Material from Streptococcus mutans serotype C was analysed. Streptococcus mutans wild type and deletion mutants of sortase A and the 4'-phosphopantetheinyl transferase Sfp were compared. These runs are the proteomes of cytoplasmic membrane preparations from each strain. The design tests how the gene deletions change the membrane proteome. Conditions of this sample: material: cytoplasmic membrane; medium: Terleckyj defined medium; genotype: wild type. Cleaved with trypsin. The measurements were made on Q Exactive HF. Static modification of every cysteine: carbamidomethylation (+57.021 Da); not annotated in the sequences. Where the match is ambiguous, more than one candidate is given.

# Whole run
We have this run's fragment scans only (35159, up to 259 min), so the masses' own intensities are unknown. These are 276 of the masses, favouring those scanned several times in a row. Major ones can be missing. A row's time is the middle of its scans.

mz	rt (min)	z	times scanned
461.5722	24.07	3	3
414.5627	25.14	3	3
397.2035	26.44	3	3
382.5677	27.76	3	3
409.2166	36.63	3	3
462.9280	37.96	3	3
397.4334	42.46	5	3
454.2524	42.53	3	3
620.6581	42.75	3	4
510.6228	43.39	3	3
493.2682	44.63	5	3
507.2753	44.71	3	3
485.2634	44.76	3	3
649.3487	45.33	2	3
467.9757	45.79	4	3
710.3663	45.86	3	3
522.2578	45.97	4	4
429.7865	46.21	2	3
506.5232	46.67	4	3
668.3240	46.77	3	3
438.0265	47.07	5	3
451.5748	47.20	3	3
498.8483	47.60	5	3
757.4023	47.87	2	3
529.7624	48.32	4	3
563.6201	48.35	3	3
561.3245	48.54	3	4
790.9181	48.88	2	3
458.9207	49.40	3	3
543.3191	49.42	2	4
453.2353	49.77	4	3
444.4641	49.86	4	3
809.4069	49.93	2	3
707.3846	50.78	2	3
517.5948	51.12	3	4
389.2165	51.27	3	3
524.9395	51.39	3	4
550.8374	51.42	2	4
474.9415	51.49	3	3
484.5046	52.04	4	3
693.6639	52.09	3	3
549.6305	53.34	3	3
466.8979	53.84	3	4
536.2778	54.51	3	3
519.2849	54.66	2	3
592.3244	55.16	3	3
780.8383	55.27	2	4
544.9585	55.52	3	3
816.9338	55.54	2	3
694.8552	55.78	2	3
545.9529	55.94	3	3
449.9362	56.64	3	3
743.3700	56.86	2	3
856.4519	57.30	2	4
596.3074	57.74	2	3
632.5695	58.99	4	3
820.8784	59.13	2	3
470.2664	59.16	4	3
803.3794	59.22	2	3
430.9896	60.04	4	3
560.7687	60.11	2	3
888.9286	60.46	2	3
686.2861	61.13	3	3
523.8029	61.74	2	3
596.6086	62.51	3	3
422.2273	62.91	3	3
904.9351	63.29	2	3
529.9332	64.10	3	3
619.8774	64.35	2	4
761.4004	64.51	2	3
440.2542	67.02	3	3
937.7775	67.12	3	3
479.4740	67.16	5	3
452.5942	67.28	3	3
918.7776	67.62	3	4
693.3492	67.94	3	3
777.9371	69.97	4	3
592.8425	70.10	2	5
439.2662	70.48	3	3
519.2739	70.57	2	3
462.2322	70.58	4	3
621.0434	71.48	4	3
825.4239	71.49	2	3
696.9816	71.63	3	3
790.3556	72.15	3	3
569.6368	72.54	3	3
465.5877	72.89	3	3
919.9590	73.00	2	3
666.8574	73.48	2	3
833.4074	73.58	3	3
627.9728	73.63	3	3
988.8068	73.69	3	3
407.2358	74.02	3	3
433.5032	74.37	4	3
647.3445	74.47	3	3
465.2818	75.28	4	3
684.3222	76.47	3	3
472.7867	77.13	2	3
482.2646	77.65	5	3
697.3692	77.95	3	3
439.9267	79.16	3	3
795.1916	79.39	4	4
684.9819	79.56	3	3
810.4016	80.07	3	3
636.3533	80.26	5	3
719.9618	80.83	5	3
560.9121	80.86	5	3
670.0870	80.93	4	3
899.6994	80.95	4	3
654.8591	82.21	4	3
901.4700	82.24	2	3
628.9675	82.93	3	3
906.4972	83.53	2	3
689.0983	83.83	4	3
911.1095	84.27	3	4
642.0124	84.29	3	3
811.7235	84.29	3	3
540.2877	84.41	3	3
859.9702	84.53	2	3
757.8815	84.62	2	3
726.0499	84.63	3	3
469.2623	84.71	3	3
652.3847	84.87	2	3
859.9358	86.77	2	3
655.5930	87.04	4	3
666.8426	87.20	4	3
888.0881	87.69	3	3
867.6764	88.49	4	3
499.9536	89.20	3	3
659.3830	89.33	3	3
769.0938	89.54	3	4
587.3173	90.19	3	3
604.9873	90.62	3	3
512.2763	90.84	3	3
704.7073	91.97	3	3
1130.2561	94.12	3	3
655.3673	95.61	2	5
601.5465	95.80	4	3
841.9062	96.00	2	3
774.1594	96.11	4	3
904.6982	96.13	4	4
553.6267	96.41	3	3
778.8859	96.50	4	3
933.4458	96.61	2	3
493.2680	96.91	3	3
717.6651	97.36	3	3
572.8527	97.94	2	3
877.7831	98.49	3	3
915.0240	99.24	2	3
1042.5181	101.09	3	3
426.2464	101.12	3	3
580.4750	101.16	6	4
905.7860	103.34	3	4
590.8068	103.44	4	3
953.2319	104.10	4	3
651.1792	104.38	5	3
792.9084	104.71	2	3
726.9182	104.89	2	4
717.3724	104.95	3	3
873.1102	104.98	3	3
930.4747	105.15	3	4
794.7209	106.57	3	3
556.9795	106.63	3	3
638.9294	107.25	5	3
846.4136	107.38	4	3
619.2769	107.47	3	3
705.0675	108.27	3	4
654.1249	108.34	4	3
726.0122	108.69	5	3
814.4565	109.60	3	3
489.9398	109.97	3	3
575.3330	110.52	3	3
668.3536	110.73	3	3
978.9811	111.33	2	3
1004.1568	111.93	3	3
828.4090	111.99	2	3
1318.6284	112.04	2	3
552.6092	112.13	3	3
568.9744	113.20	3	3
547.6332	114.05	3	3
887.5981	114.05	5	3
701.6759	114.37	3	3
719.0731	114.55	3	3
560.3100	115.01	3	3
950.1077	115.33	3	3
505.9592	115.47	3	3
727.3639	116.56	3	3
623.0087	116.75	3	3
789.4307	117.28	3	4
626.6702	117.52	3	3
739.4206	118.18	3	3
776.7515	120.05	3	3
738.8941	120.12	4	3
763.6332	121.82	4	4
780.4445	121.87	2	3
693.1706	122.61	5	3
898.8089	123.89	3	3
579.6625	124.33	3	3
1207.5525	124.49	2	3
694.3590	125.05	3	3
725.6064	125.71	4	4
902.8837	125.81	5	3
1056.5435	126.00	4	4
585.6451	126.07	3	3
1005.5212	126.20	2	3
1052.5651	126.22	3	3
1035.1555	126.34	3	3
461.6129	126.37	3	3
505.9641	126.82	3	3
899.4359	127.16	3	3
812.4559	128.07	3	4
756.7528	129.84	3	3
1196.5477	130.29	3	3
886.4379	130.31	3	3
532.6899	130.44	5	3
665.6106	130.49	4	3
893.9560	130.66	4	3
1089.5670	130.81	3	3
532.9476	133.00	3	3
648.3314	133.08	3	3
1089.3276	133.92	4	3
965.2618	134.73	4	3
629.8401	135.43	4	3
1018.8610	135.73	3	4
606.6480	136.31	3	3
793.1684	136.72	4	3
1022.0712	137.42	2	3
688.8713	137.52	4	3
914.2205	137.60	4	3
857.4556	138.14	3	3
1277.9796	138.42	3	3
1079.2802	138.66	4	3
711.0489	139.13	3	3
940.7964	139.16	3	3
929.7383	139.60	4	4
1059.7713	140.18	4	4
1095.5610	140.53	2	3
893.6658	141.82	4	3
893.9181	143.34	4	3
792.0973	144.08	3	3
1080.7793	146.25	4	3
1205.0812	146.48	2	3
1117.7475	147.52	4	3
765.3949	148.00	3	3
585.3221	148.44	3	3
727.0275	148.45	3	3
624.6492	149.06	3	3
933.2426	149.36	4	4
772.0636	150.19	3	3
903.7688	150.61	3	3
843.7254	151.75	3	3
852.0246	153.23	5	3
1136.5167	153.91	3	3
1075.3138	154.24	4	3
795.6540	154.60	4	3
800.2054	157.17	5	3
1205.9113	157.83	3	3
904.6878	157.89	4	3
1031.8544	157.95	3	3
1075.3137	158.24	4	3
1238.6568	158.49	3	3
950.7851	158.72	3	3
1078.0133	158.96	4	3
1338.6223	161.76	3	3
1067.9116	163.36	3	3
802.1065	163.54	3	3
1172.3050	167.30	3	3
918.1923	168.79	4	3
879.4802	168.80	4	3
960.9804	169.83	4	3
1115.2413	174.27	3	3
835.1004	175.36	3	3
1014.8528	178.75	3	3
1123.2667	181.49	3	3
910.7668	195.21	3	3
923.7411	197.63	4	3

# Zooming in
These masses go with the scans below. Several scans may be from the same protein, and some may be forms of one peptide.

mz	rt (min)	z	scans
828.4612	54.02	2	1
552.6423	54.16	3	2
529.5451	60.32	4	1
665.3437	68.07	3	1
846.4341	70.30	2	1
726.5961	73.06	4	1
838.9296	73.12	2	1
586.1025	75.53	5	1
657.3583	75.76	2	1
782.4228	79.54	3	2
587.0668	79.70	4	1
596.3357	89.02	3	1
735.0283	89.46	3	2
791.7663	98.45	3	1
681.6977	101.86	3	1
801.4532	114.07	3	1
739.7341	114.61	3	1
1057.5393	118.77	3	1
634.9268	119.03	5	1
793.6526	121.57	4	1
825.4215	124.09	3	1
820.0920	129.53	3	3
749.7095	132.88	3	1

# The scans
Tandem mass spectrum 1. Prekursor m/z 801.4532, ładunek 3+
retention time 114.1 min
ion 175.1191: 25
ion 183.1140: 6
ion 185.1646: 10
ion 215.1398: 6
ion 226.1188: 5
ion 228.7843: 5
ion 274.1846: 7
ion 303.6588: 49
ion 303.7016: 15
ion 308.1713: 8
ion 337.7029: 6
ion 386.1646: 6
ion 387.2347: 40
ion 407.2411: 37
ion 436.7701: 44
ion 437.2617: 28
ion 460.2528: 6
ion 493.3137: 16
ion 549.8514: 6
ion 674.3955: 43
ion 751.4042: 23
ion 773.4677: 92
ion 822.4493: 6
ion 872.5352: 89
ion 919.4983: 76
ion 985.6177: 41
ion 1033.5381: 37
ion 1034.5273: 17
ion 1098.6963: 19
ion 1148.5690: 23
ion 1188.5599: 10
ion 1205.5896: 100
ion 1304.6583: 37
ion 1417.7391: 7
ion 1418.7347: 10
Fragment assignments: 1205.5896 y11, 773.4677 b8, 872.5352 b9, 919.4983 y8, 436.7701 b9++, 674.3955 b7, 985.6177 b10, 387.2347 b8++, 1304.6583 y12, 1033.5381 y9, 407.2411 b4, 175.1191 y1, 751.4042 y6, 1148.5690 y10, 1098.6963 b11, 493.3137 b10++, 1188.5599 y11-NH3, 1418.7347 y13 M+1, 308.1713 b3, 1417.7391 y13, 274.1846 y2, 822.4493 y7, 337.7029 b7++, 386.1646 internal VGDN, 460.2528 y8++, 549.8514 b11++
Candidates:
#1 HGLVPGLVVILVGDNPASQVYVR (confidence 0.99)

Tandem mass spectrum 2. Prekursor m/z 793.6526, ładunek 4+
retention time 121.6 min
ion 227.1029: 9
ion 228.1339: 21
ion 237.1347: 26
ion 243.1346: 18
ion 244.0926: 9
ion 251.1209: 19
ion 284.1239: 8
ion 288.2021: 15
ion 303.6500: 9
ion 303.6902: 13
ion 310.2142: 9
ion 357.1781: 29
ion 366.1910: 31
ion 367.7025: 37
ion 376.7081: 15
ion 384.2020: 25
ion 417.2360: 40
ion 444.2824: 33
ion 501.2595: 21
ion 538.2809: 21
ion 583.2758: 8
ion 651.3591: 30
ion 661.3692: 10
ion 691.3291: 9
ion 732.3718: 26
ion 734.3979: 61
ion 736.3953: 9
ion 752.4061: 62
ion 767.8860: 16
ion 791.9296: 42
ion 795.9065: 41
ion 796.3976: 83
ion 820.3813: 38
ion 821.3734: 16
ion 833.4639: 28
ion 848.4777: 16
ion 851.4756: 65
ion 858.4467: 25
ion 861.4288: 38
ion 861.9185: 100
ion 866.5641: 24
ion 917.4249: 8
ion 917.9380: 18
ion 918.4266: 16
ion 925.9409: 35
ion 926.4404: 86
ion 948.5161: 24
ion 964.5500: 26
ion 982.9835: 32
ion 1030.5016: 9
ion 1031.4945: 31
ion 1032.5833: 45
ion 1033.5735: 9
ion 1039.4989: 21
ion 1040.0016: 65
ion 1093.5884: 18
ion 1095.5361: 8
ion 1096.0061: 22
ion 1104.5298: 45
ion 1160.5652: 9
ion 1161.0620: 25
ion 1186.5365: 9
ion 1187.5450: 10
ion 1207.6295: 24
Fragment assignments: 861.9185 y15++, 926.4404 y16++, 796.3976 y14++, 851.4756 b8, 1040.0016 y18++, 752.4061 b7, 734.3979 b7-H2O, 1104.5298 y19++, 417.2360 b8-H2O++, 367.7025 b7-H2O++, 982.9835 y17++, 1031.4945 y18-NH3++, 366.1910 y6++, 651.3591 b6, 357.1781 y6-H2O++, 833.4639 b8-H2O, 237.1347 b2, 964.5500 b9, 732.3718 y12++, 384.2020 b3, 1161.0620 y20++, 1207.6295 b11, 1096.0061 y19-NH3++, 228.1339 internal NL, 501.2595 y8++, 538.2809 b5, 243.1346 internal LE, 1093.5884 b10, 917.9380 y16-NH3++, 767.8860 y13++, 376.7081 b7++, 1187.5450 y10-NH3 M+1, 244.0926 internal EN, 1186.5365 y10-NH3, 917.4249 y16-H2O++, 1095.5361 y19-H2O++
Candidates:
#1 HVFPGLTVLENLEMGAFLSN(+0.98)NREENLAR (confidence 0.50)
#2 HVFPGLTVLENLEMGAFLSNNREEN(+0.98)LAR (confidence 0.35)
#3 HVFPGLTVLENLEMGAFLSNN(+0.98)REENLAR (confidence 0.05)
The fragments leave the site open.

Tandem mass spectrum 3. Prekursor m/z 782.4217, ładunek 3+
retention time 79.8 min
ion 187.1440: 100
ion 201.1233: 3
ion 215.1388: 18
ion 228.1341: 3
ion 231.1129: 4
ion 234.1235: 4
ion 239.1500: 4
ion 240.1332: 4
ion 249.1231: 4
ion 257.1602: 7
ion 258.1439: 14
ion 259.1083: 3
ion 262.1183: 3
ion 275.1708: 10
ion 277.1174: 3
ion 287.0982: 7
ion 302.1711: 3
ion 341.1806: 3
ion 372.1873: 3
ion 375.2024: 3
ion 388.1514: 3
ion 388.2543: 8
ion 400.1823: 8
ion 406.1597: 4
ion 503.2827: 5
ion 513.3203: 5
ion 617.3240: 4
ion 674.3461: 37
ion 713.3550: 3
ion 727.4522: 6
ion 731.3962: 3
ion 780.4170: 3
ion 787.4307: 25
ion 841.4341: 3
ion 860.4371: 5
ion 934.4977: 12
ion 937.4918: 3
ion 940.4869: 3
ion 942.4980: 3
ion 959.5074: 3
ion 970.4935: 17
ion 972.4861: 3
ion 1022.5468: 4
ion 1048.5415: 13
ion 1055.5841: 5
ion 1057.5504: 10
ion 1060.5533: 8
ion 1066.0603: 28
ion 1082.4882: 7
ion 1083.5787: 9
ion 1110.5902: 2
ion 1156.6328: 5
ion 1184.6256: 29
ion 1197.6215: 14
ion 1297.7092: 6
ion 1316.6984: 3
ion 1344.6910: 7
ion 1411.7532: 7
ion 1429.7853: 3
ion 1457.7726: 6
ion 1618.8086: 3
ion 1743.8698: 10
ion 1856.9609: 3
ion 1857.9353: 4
Fragment assignments: 187.1440 a2, 674.3461 y6, 1184.6256 b12, 1066.0603 y20++, 787.4307 y7, 215.1388 b2, 970.4935 b19-H2O++, 258.1439 y2-NH3, 1048.5415 y9, 934.4977 y8, 275.1708 y2, 1057.5504 y20-NH3++, 400.1823 internal LGND, 388.2543 y3, 287.0982 internal GND, 1411.7532 b14, 257.1602 y2-H2O, 727.4522 b7, 1297.7092 b13, 1156.6328 a12, 503.2827 y4, 1055.5841 b11, 617.3240 y5, 234.1235 internal NF-CO, 1022.5468 y19++, 341.1806 b4-H2O, 937.4918 y17++, 375.2024 internal INF, 201.1233 internal IS, 1856.9609 y17-NH3, 228.1341 internal IN, 1618.8086 y15, 262.1183 internal NF, 302.1711 b3
Candidates:
#1 TISGLVRPSSGEINFLGNDIQK (confidence 0.99)

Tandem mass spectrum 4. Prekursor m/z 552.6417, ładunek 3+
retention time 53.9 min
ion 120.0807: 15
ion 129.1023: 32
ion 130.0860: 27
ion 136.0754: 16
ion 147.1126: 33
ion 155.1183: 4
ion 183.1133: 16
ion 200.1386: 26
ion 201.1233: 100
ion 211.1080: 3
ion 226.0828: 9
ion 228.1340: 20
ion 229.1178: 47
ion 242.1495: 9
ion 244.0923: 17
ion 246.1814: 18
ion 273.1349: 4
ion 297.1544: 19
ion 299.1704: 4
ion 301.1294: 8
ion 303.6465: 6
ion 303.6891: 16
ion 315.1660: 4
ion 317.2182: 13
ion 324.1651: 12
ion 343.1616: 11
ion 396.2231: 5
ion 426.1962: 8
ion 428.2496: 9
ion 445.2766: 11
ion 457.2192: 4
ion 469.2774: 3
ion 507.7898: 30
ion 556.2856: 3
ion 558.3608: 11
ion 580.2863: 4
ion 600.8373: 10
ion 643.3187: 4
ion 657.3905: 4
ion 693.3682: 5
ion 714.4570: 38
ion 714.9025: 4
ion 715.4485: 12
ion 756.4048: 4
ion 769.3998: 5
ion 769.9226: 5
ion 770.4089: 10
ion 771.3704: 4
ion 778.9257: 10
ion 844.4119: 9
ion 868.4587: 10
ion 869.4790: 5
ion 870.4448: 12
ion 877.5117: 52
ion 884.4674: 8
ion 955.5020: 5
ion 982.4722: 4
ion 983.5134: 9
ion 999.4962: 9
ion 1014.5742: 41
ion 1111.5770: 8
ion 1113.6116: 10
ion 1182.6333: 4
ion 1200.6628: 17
Fragment assignments: 201.1233 a2, 877.5117 y8, 229.1178 b2, 1014.5742 y9, 714.4570 y7, 147.1126 y1, 129.1023 y1-H2O, 507.7898 y9++, 130.0860 y1-NH3, 200.1386 internal NL-CO, 228.1340 internal NL, 246.1814 y2, 1200.6628 y11, 244.0923 internal EN, 136.0754 imm Y, 317.2182 y3, 324.1651 internal SVH, 343.1616 b3, 445.2766 y4, 558.3608 y5, 770.4089 y14-NH3++, 600.8373 y11++, 778.9257 y14++, 428.2496 y4-NH3, 226.0828 internal EN-H2O, 242.1495 internal IQ, 999.4962 b9, 301.1294 internal HY, 769.9226 y14-H2O++, 982.4722 b9-NH3, 273.1349 internal HY-CO, 315.1660 a3, 457.2192 internal VHYG, 299.1704 internal QAV, 211.1080 b2-H2O
Candidates:
#1 VENLSVHYGVIQAVK (confidence 0.99)

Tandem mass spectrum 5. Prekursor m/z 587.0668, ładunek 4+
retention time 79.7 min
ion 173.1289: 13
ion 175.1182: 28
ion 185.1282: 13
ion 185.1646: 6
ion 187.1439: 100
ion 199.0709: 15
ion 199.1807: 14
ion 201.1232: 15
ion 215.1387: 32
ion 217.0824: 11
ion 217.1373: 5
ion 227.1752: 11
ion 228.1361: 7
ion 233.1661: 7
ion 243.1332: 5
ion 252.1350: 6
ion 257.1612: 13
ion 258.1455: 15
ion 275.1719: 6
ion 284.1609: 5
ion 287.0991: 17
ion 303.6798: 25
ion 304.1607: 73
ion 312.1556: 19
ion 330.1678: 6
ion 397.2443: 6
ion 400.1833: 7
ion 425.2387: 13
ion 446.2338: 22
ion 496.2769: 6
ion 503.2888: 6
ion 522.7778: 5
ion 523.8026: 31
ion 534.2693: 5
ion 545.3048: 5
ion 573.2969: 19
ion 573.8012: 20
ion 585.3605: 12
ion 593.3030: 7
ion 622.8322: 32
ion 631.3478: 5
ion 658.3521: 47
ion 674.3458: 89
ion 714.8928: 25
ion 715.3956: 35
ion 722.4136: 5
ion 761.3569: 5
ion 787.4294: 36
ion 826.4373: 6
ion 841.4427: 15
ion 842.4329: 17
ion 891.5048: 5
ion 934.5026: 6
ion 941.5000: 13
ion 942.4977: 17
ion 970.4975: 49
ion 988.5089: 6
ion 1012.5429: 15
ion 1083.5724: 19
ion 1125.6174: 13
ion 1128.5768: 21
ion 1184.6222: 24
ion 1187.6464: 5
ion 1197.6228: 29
The same neutral mass as scan 3, in a different charge state and at about the same time. The peaks in common include that scan's b2, b12, y2, y4, y6, y7 and y8.
Fragment assignments: 187.1439 a2, 674.3458 y6, 970.4975 b19-H2O++, 787.4294 y7, 215.1387 b2, 1184.6222 b12, 287.0991 internal GND, 258.1455 y2-NH3, 257.1612 y2-H2O, 400.1833 internal LGND, 934.5026 y8, 275.1719 y2, 503.2888 y4, 284.1609 b3-H2O
Candidates:
#1 TISGLVRPSSGEINFLGNDIQK (confidence 0.90)

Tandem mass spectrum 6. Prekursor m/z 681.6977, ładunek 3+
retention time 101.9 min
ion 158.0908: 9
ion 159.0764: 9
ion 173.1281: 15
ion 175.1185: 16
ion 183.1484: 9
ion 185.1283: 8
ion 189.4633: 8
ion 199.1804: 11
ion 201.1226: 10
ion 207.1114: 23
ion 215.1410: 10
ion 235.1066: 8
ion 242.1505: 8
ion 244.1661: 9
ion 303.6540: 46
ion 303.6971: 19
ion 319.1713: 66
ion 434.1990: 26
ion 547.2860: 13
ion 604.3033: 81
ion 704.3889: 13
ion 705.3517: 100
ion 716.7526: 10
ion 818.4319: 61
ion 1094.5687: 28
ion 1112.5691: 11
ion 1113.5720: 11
Fragment assignments: 705.3517 y7, 604.3033 y6, 319.1713 y3, 818.4319 y8, 434.1990 y4, 207.1114 internal SF-CO, 175.1185 y1, 173.1281 internal TV-CO, 547.2860 y5, 704.3889 b6, 1113.5720 b10 M+1, 1112.5691 b10, 201.1226 internal TV, 159.0764 internal TG, 158.0908 y1-NH3, 235.1066 internal SF
Candidates:
#1 VKFETVSFSSILTGIDSGR (confidence 0.99)

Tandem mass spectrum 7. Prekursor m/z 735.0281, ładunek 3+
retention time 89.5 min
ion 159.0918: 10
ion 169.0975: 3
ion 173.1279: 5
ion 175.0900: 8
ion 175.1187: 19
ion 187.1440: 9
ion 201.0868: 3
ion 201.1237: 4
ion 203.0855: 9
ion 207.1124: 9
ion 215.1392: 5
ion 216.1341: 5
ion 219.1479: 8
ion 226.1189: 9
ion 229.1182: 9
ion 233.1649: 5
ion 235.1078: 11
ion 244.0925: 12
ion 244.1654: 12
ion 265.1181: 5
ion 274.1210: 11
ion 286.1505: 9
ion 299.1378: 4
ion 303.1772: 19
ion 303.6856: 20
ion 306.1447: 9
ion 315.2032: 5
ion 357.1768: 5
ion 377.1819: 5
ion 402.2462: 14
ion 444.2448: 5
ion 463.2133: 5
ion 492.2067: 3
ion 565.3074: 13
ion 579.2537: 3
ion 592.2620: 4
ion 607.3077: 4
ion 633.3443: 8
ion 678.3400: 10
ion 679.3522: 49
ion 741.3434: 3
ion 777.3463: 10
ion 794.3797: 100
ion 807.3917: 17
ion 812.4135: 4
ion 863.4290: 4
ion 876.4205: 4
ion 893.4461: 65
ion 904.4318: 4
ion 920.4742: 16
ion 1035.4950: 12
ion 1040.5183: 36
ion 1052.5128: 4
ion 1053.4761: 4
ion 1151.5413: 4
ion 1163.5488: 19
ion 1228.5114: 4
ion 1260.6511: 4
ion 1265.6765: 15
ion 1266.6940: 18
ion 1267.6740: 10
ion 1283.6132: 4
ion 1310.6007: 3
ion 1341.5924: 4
Fragment assignments: 794.3797 y6, 893.4461 y7, 679.3522 y5, 1040.5183 y8, 1163.5488 b10, 175.1187 y1, 303.1772 y2, 807.3917 b7, 920.4742 b8, 402.2462 y3, 565.3074 y4, 1035.4950 b9, 244.0925 internal DQ, 235.1078 internal YA, 777.3463 y6-NH3, 678.3400 b6, 207.1124 internal YA-CO, 229.1182 internal VE, 286.1505 y2-NH3, 315.2032 b3, 357.1768 internal LDQ, 377.1819 internal NYV, 216.1341 b2, 444.2448 b4, 1151.5413 y9-NH3, 1283.6132 y10, 201.1237 internal VE-CO, 607.3077 b5, 876.4205 y7-NH3, 492.2067 internal VDNY, 201.0868 internal AE
Candidates:
#1 SKVEYAELDQFVDNYVQR (confidence 0.99)

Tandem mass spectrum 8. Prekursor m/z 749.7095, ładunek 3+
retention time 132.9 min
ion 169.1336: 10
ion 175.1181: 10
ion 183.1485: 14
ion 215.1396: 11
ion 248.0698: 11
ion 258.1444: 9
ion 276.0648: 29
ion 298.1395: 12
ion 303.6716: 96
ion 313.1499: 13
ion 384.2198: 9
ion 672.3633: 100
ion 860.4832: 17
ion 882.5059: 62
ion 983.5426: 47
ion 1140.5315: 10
Fragment assignments: 672.3633 y6, 882.5059 y8, 983.5426 y9, 276.0648 b2, 313.1499 internal PSQ, 215.1396 internal IT, 248.0698 a2, 384.2198 y7-H2O++
Candidates:
#1 DCLGAELMNFITPIPSQVNK (confidence 0.60)

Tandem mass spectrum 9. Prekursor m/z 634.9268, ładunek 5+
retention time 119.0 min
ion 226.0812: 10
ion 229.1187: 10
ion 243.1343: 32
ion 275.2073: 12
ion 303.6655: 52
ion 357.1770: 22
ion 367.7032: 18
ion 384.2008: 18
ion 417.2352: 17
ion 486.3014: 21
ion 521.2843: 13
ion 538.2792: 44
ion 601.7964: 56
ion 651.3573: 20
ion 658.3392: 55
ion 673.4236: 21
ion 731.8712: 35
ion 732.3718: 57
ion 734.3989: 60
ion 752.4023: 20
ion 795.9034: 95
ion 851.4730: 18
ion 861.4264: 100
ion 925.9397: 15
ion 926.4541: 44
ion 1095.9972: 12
Fragment assignments: 861.4264 y15++, 795.9034 y14++, 734.3989 b7-H2O, 732.3718 y12++ M+1, 601.7964 y10++, 658.3392 y11++, 538.2792 b5, 731.8712 y12++, 243.1343 internal LE, 357.1770 y6-H2O++, 752.4023 b7, 651.3573 b6, 851.4730 b8, 384.2008 b3, 367.7032 b7-H2O++, 417.2352 b8-H2O++, 925.9397 y16++
Candidates:
#1 HVFPGLTVLENLEMGAFLSNNREENLAR (confidence 0.90)

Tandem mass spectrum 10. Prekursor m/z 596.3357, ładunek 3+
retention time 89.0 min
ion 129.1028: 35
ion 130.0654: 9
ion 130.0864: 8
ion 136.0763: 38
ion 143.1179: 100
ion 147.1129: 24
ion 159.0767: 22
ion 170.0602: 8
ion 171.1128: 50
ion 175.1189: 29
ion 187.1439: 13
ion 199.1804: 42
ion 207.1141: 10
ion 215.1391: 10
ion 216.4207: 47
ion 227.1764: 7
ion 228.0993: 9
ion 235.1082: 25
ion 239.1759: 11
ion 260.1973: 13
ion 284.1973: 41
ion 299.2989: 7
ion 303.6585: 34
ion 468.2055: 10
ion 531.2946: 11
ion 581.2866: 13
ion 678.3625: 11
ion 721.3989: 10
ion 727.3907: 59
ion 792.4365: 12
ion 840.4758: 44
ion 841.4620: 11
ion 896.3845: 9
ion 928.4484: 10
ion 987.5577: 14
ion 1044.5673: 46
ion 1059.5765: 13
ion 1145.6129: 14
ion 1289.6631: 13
Fragment assignments: 143.1179 a2, 727.3907 y6, 171.1128 b2, 1044.5673 y9, 840.4758 y7, 199.1804 internal IL-CO, 284.1973 b3, 129.1028 y1-H2O, 147.1129 y1, 159.0767 internal TG, 1145.6129 y10, 187.1439 y3++, 260.1973 y2, 1289.6631 y12, 468.2055 internal LGCH, 215.1391 internal LT, 130.0864 y1-NH3, 227.1764 internal IL
Candidates:
#1 GILLTGSTGFLGCHLLK (confidence 0.99)

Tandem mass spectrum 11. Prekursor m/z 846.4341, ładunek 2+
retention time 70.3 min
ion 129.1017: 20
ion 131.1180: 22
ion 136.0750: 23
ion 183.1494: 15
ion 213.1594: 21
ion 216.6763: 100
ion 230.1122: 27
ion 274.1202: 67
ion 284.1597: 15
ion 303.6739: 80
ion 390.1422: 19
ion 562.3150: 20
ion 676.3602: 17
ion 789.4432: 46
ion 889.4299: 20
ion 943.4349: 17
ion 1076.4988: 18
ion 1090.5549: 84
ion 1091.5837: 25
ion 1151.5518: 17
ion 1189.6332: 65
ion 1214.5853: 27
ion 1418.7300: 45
Fragment assignments: 1090.5549 y11, 274.1202 b2, 1189.6332 y12, 789.4432 y8, 1418.7300 y14, 230.1122 internal TQ, 213.1594 internal VI, 129.1017 y1-H2O, 562.3150 y6, 390.1422 internal CTQ, 676.3602 y7
Candidates:
#1 LCTQVSDVINSAASVK (confidence 0.90)

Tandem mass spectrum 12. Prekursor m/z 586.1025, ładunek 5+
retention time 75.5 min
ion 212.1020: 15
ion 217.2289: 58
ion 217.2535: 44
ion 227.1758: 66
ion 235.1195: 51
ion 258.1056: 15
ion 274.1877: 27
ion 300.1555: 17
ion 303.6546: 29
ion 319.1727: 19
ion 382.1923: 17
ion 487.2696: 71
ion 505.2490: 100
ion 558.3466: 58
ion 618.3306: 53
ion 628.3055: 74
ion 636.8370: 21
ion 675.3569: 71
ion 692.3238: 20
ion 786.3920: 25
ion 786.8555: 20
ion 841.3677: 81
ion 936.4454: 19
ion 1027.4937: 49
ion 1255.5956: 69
Fragment assignments: 505.2490 y4, 628.3055 y11++, 1255.5956 y11, 227.1758 b2, 618.3306 y5, 1027.4937 y9, 319.1727 y3, 300.1555 internal AID
Candidates:
#1 IILAIDPHKDVDGFHPMNTGHLWSGR (confidence 0.60)

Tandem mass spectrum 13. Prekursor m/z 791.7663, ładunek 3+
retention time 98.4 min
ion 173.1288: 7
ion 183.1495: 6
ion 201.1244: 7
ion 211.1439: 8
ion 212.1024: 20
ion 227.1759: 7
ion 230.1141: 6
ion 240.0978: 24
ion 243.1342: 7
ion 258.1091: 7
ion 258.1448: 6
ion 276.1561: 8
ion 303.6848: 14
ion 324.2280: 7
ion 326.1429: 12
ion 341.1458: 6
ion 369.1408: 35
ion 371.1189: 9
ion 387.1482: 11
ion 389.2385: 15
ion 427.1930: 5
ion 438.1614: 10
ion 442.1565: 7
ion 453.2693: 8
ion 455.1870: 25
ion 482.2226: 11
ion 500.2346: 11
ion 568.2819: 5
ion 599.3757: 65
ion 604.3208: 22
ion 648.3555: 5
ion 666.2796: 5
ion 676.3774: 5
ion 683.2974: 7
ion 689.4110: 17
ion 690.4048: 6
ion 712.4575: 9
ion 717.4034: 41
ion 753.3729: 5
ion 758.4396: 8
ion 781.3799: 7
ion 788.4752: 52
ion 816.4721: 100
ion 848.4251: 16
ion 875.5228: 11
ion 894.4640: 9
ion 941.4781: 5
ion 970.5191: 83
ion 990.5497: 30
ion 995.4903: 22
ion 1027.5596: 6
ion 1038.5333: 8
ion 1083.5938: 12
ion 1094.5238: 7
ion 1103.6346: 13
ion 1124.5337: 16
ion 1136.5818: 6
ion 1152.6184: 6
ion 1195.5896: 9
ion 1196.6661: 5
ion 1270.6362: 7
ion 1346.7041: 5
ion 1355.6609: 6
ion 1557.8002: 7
Fragment assignments: 816.4721 b7, 599.3757 y5, 788.4752 a7, 717.4034 b6, 990.5497 y8, 455.1870 internal PNNE, 604.3208 b5, 689.4110 a6, 389.2385 y3, 1103.6346 y9, 326.1429 internal PNN, 875.5228 y7, 712.4575 y6, 453.2693 internal PILE, 276.1561 y2, 324.2280 internal IPI, 1557.8002 y13, 683.2974 internal PNNEID, 258.1448 y2-H2O, 1027.5596 b9, 1346.7041 y11
Candidates:
#1 RQATFIVPNNEIDYIPILEK (confidence 0.99)
Likely co-fragmented peptide: EQELIPDALENLAK/2 at m/z 791.92, with 258.1091 b2, 387.1482 b3, 500.2346 b4, 758.4396 y7, 970.5191 y9

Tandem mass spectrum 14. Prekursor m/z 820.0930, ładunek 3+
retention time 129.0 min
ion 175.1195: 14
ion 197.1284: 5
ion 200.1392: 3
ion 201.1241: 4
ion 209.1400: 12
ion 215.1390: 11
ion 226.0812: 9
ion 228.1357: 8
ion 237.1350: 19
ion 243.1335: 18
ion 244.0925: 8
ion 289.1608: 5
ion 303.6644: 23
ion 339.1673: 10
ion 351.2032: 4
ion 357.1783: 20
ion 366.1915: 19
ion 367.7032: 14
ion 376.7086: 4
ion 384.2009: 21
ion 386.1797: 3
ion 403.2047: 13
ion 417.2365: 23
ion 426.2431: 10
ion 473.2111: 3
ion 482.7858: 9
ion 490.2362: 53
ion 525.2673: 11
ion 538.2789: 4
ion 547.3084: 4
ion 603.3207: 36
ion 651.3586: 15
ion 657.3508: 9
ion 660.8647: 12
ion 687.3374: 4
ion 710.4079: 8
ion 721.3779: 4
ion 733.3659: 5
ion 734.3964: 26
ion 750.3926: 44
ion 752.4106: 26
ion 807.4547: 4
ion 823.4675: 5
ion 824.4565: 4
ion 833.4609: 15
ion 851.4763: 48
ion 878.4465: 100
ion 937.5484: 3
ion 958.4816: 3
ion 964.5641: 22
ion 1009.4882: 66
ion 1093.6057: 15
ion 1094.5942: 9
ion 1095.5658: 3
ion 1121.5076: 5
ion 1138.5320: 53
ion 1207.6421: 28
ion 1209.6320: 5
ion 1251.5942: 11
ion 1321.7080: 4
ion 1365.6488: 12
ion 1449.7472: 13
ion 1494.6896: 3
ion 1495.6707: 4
Compared with scan 9, this peptide measures about 712.34 Da lighter. Recurring here: scan 9's b3, b5, b6, b7 and b8.
Fragment assignments: 878.4465 y8, 1009.4882 y9, 490.2362 y4, 1138.5320 y10, 851.4763 b8, 750.3926 y6, 603.3207 y5, 1207.6421 b11, 752.4106 b7, 734.3964 b7-H2O, 417.2365 b8-H2O++, 964.5641 b9, 384.2009 b3, 357.1783 internal LEN, 237.1350 b2, 366.1915 b3-H2O, 243.1335 internal LE, 1093.6057 b10, 651.3586 b6, 833.4609 b8-H2O, 367.7032 b7-H2O++, 175.1195 y1, 403.2047 y3, 1449.7472 b13, 1365.6488 y12, 209.1400 a2, 660.8647 b12++, 215.1390 internal LT, 1251.5942 y11, 339.1673 internal LEN-H2O, 426.2431 b8++, 482.7858 b9++, 226.0812 internal EN-H2O, 228.1357 internal NL, 244.0925 internal EN, 1121.5076 y10-NH3, 197.1284 internal LT-H2O, 289.1608 y2, 733.3659 y6-NH3, 376.7086 b7++, 547.3084 b10++, 538.2789 b5, 201.1241 internal TV, 473.2111 y4-NH3, 1494.6896 y13, 200.1392 internal NL-CO, 386.1797 y3-NH3
Candidates:
#1 HVFPGLTVLENLEMGAFLSNNR (confidence 0.99)

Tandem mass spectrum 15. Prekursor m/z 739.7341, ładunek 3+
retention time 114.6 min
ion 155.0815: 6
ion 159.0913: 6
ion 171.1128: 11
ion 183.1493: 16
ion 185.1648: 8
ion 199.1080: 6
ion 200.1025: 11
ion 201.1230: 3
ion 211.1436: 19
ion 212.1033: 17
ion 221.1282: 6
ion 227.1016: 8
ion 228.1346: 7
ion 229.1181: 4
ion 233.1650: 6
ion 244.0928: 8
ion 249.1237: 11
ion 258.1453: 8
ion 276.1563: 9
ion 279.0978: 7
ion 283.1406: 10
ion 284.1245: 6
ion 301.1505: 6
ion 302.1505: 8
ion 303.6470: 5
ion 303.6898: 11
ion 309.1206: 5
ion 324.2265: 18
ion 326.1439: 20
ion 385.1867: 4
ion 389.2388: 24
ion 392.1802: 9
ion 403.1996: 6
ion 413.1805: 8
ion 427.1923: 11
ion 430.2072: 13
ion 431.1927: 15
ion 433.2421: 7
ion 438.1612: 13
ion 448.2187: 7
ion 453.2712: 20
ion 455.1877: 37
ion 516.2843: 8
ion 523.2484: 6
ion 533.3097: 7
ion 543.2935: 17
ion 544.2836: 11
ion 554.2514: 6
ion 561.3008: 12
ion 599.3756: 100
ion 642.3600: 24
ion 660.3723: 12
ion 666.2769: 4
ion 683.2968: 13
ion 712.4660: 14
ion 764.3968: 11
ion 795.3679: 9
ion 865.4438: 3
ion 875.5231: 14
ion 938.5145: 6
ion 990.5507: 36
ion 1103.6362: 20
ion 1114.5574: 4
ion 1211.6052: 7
Relative to scan 13, this peptide measures about 156.10 Da lighter. Shared peaks include that scan's y2, y3, y5, y6, y7, y8 and y9. Shifted by that mass: scan 13's b5 to 448.2187 (b4 here), b6 to 561.3008 (b5 here), b7 to 660.3723 (b6 here).
Fragment assignments: 599.3756 y5, 455.1877 internal PNNE, 990.5507 y8, 389.2388 y3, 642.3600 b6-H2O, 326.1439 internal PNN, 453.2712 internal PILE, 1103.6362 y9, 211.1436 internal IP, 324.2265 internal IPI, 543.2935 b5-H2O, 212.1033 internal PN, 183.1493 internal IP-CO, 431.1927 b4-NH3, 712.4660 y6, 875.5231 y7, 683.2968 internal PNNEID, 430.2072 b4-H2O, 660.3723 b6, 561.3008 b5, 200.1025 b2, 249.1237 internal TF, 283.1406 b3-H2O, 392.1802 internal IDY, 276.1563 y2, 244.0928 internal NE, 258.1453 y2-H2O, 533.3097 a5, 433.2421 internal ATFI, 279.0978 internal DY, 448.2187 b4, 221.1282 internal TF-CO, 301.1505 b3, 284.1245 b3-NH3, 1114.5574 b10, 229.1181 internal ID, 201.1230 internal ID-CO
Candidates:
#1 QATFIVPNNEIDYIPILEK (confidence 0.99)

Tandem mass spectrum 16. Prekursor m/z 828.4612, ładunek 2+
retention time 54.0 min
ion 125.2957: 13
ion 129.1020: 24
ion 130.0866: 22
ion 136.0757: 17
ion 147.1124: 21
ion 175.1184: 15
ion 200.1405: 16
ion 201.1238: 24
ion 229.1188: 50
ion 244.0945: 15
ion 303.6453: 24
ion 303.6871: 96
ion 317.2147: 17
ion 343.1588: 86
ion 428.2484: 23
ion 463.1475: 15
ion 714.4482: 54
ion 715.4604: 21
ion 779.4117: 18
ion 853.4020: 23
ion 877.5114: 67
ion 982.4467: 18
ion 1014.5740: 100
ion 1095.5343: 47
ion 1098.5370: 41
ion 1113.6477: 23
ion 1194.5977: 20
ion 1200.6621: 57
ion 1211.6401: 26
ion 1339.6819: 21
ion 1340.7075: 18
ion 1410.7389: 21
The same neutral mass as scan 4, in a different charge state and at about the same time. The peaks in common include scan 4's b2, b3, y1, y3, y7, y8, y9 and y11.
Fragment assignments: 1014.5740 y9, 343.1588 b3, 877.5114 y8, 1200.6621 y11, 714.4482 y7, 229.1188 b2, 1098.5370 b10, 1211.6401 b11, 129.1020 y1-H2O, 201.1238 a2, 1113.6477 y10, 428.2484 y4-NH3, 130.0866 y1-NH3, 1410.7389 b13, 1339.6819 b12, 147.1124 y1, 1194.5977 b11-NH3, 779.4117 b7, 982.4467 b9-NH3, 136.0757 imm Y, 317.2147 y3, 244.0945 internal EN
Candidates:
#1 VENLSVHYGVIQAVK (confidence 0.99)

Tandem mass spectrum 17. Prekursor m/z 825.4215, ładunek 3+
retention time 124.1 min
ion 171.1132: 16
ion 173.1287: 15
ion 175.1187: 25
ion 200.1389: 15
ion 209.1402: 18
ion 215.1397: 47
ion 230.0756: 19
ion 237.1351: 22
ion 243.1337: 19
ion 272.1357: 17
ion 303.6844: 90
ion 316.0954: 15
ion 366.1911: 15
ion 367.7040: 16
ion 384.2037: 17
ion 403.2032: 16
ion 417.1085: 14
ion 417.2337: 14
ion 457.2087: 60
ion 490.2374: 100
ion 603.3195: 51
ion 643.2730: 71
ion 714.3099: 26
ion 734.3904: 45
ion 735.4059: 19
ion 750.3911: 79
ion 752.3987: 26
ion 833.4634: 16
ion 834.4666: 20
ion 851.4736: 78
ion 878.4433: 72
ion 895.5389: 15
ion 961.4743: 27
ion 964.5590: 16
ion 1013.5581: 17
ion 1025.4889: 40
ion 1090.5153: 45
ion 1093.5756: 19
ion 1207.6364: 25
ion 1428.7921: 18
Against scan 14, the neutral mass is about 15.99 Da heavier. Shared peaks include that scan's b9, b11, y1, y3, y4, y5, y6 and y8. Moved by the same mass: that scan's y9 to 1025.4889.
Fragment assignments: 490.2374 y4, 750.3911 y6, 851.4736 b8, 878.4433 y8, 603.3195 y5, 215.1397 internal LT, 734.3904 b7-H2O, 1025.4889 y9, 752.3987 b7, 1207.6364 b11, 175.1187 y1, 237.1351 b2, 243.1337 internal LE, 209.1402 a2, 272.1357 y2-NH3, 384.2037 b3, 964.5590 b9, 171.1132 internal GL, 833.4634 b8-H2O, 367.7040 b7-H2O++, 403.2032 y3, 366.1911 b3-H2O, 417.2337 b8-H2O++
Candidates:
#1 HVFPGLTVLENLEM(+15.99)GAFLSNNR (confidence 0.99)

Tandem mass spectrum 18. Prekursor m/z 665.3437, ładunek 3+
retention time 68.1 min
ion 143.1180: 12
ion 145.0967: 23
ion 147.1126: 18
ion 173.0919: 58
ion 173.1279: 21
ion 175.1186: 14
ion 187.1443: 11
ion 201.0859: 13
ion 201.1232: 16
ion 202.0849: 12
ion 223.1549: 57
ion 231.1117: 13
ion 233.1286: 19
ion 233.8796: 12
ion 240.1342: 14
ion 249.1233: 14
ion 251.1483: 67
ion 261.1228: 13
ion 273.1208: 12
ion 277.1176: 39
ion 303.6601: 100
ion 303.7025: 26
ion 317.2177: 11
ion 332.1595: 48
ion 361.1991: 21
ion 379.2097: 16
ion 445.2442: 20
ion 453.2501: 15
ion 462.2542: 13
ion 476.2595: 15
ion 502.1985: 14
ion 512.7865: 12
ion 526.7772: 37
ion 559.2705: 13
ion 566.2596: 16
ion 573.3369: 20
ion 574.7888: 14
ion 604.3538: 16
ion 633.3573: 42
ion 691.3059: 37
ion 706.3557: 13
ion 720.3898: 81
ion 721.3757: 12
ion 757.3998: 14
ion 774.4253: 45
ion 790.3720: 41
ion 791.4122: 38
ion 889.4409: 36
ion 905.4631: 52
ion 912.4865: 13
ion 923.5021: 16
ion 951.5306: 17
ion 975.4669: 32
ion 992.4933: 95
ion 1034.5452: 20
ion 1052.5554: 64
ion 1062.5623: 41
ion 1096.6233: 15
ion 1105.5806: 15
Fragment assignments: 992.4933 y10, 720.3898 y7, 173.0919 b2, 905.4631 y9, 633.3573 y6, 790.3720 b7, 791.4122 y8, 691.3059 b6, 889.4409 b8, 975.4669 y10-NH3, 145.0967 a2, 147.1126 y1, 1105.5806 y11, 273.1208 internal SNA, 317.2177 y3
Candidates:
#1 TAQQFDVVISNASSTQGIK (confidence 0.99)

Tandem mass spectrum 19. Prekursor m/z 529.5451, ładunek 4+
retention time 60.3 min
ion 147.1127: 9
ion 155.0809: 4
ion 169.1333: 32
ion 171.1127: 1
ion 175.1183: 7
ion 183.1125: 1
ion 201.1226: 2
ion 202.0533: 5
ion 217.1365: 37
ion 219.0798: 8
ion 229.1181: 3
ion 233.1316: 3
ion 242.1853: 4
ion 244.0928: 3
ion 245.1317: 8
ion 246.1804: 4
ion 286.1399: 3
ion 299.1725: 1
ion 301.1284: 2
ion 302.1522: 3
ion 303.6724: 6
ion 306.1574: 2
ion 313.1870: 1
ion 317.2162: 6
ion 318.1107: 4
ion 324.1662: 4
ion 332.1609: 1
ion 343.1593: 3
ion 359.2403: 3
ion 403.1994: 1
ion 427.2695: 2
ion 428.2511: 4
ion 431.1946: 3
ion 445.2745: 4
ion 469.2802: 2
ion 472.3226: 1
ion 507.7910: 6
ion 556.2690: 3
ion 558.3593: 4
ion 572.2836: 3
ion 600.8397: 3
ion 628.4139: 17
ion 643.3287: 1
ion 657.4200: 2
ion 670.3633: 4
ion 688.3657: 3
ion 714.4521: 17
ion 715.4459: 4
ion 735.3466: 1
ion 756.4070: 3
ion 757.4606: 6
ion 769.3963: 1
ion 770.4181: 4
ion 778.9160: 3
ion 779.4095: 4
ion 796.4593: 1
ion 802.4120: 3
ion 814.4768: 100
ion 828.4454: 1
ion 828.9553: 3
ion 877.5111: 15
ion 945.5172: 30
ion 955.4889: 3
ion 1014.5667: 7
Against scan 16, this peptide measures about 459.24 Da heavier. Shared peaks include that scan's y1, y3, y7, y8 and y9. Shifted by that mass: that scan's b2 to 688.3657 (b6 here), b3 to 802.4120 (b7 here).
Fragment assignments: 714.4521 y7, 877.5111 y8, 147.1127 y1, 219.0798 b2, 1014.5667 y9, 507.7910 y9++, 317.2162 y3, 670.3633 b6-H2O, 246.1804 y2, 428.2511 y4-NH3, 558.3593 y5, 155.0809 b2-CH4SO, 779.4095 b14++, 324.1662 internal SVH, 445.2745 y4, 600.8397 y11++, 802.4120 b7, 778.9160 y14++, 343.1593 internal VEN, 688.3657 b6, 657.4200 y6, 306.1574 internal SVH-H2O, 332.1609 b3, 299.1725 internal QAV, 313.1870 internal IQA, 828.4454 y15++
Candidates:
#1 AM(+15.99)LKVENLSVHYGVIQAVK (confidence 0.99)

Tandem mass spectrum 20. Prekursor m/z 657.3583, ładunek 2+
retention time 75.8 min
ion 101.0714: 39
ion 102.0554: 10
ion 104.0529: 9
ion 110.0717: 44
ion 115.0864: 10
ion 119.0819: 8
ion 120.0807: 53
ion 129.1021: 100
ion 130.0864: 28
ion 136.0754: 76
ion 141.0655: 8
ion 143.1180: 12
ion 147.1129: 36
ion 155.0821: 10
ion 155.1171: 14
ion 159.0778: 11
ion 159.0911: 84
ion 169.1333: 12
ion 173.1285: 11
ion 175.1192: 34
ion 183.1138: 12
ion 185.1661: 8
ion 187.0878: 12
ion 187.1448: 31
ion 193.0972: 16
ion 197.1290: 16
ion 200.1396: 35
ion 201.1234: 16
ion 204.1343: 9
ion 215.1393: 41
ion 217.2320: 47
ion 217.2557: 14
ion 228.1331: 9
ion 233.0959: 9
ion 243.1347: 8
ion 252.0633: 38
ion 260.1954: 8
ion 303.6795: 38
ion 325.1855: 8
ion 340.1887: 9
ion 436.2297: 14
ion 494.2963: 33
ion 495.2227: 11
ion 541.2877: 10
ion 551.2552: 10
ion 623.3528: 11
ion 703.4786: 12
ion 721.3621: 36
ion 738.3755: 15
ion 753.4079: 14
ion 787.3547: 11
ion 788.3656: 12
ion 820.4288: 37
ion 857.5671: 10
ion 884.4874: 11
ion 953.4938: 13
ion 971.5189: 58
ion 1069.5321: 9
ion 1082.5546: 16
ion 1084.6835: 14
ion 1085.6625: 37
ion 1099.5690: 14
Fragment assignments: 129.1021 y1-H2O, 136.0754 imm Y, 971.5189 y8, 120.0807 imm F, 215.1393 b2, 101.0714 imm Q, 820.4288 b7, 147.1129 y1, 494.2963 y4, 187.1448 a2, 130.0864 y1-NH3, 1082.5546 y9-NH3, 197.1290 b2-H2O, 1099.5690 y9, 884.4874 y7, 541.2877 y9-H2O++, 325.1855 b3-H2O, 260.1954 y2
Candidates:
#1 ITQSNLYSFLK (confidence 0.99)

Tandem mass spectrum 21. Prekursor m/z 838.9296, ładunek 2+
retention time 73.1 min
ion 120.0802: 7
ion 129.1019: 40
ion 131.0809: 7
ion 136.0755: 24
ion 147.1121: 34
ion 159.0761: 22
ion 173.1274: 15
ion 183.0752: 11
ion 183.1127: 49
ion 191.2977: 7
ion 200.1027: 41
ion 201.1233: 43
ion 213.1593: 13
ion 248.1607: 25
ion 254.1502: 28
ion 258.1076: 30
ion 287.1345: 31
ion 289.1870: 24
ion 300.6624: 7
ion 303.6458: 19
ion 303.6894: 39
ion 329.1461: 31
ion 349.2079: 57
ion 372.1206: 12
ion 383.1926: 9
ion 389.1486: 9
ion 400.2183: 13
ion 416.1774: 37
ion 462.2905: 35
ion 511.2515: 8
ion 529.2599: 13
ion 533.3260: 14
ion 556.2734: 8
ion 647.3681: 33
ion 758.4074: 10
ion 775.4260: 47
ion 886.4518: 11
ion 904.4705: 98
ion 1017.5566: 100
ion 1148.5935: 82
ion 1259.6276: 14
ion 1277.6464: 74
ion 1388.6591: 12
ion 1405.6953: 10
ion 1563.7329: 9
Fragment assignments: 1017.5566 y9, 904.4705 y8, 1148.5935 y10, 1277.6464 y11, 349.2079 y3, 183.1127 b2-H2O, 775.4260 y7, 201.1233 b2, 200.1027 internal AQ, 129.1019 y1-H2O, 416.1774 internal SAQE, 462.2905 y4, 147.1121 y1, 647.3681 y6, 329.1461 internal AQE, 287.1345 internal SAQ, 258.1076 internal QE, 254.1502 b3-H2O, 248.1607 y2, 159.0761 internal SA, 173.1274 a2, 1259.6276 y11-H2O, 533.3260 y5, 529.2599 b5, 400.2183 b4, 1388.6591 y12-NH3, 886.4518 y8-H2O, 758.4074 y7-NH3, 1405.6953 y12, 389.1486 internal QEM, 383.1926 b4-NH3, 511.2515 b5-H2O, 131.0809 internal SA-CO
Candidates:
#1 ISAQEMLEQNALTTK (confidence 0.99)

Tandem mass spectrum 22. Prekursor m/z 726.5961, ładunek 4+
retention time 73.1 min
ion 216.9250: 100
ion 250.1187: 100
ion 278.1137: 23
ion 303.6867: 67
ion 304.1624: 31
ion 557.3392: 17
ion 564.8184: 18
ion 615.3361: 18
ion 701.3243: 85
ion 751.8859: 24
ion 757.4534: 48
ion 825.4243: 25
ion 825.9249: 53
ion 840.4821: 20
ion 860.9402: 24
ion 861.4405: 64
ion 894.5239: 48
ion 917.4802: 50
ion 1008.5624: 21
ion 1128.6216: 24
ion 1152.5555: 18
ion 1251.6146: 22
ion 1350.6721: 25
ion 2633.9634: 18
Fragment assignments: 250.1187 a2, 917.4802 y17++, 894.5239 y8, 757.4534 y7, 825.4243 y15++, 751.8859 y14++, 860.9402 y16++, 1128.6216 y10, 278.1137 b2, 564.8184 y10++, 615.3361 y11++, 557.3392 y5
Candidates:
#1 NYSDDTM(+15.99)NILAFTGDTPHHTVTPIAR (confidence 0.90)

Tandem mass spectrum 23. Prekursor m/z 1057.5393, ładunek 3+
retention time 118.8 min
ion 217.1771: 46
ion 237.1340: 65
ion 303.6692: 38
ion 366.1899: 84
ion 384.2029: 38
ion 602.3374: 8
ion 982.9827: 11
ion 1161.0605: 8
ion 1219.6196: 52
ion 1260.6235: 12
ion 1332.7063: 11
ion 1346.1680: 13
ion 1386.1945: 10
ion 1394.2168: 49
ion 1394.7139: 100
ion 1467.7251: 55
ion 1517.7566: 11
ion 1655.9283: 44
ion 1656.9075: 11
Fragment assignments: 1394.7139 y25++ M+1, 366.1899 y6++, 237.1340 b2, 1467.7251 y26++, 1394.2168 y25++, 384.2029 b3, 1260.6235 y22++, 602.3374 y5
Candidates:
#1 HVFPGLTVLENLEMGAFLSNNREENLAR (confidence 0.60)

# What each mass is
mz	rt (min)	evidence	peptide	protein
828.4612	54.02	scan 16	VENLSVHYGVIQAVK	livF
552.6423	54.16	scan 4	VENLSVHYGVIQAVK	livF
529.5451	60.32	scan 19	AM(+15.99)LKVENLSVHYGVIQAVK	livF
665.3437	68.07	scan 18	TAQQFDVVISNASSTQGIK	a variant or close relative of Putative 40K cell wall protein (D4AHF2)
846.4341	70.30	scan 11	LCTQVSDVINSAASVK	bacD
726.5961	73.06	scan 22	NYSDDTM(+15.99)NILAFTGDTPHHTVTPIAR	galT
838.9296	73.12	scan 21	ISAQEMLEQNALTTK	khpB
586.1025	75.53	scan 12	IILAIDPHKDVDGFHPMNTGHLWSGR (uncertain)	folD, if the peptide is right
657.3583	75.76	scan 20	ITQSNLYSFLK	bacD
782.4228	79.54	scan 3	TISGLVRPSSGEINFLGNDIQK	livF
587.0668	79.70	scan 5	TISGLVRPSSGEINFLGNDIQK	livF
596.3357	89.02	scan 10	GILLTGSTGFLGCHLLK	bacD
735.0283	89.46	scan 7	SKVEYAELDQFVDNYVQR	bacD
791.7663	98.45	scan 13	RQATFIVPNNEIDYIPILEK	DUF4956 domain-containing protein (A0AAX1K2W4)
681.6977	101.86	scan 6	VKFETVSFSSILTGIDSGR	Transporter substrate-binding domain-containing protein (A0AAX1JZT6)
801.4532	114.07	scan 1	HGLVPGLVVILVGDNPASQVYVR	folD
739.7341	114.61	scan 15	QATFIVPNNEIDYIPILEK	DUF4956 domain-containing protein (A0AAX1K2W4)
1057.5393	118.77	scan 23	HVFPGLTVLENLEMGAFLSNNREENLAR (uncertain)	livF, if the peptide is right
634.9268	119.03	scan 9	HVFPGLTVLENLEMGAFLSNNREENLAR	livF
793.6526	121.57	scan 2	HVFPGLTVLENLEMGAFLSN(+0.98)NREENLAR (site uncertain)	livF
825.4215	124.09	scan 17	HVFPGLTVLENLEM(+15.99)GAFLSNNR	livF
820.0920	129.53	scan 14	HVFPGLTVLENLEMGAFLSNNR	livF
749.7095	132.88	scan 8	DCLGAELMNFITPIPSQVNK (uncertain)	galT, if the peptide is right

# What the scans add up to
- Scans 2, 3, 4, 5, 9, 14, 16, 17 and 19: 5 peptides of Branched chain amino acid ABC transporter, ATP-binding protein (livF, Q8DSU4). These scans cover residues 2-20, 48-69 and 88-115 of its 236 residues. Scan 23 may belong here too.
- Scans 7, 10, 11 and 20: 4 peptides of Bacitracin synthetase (bacD, Q8DTJ8). These scans cover residues 538-555, 657-667, 1099-1115 and 1181-1196 of its 1455 residues.
- Scans 13 and 15: 2 peptides of DUF4956 domain-containing protein (IGS65_008900, A0AAX1K2W4). These scans cover residues 145-164 of its 229 residues.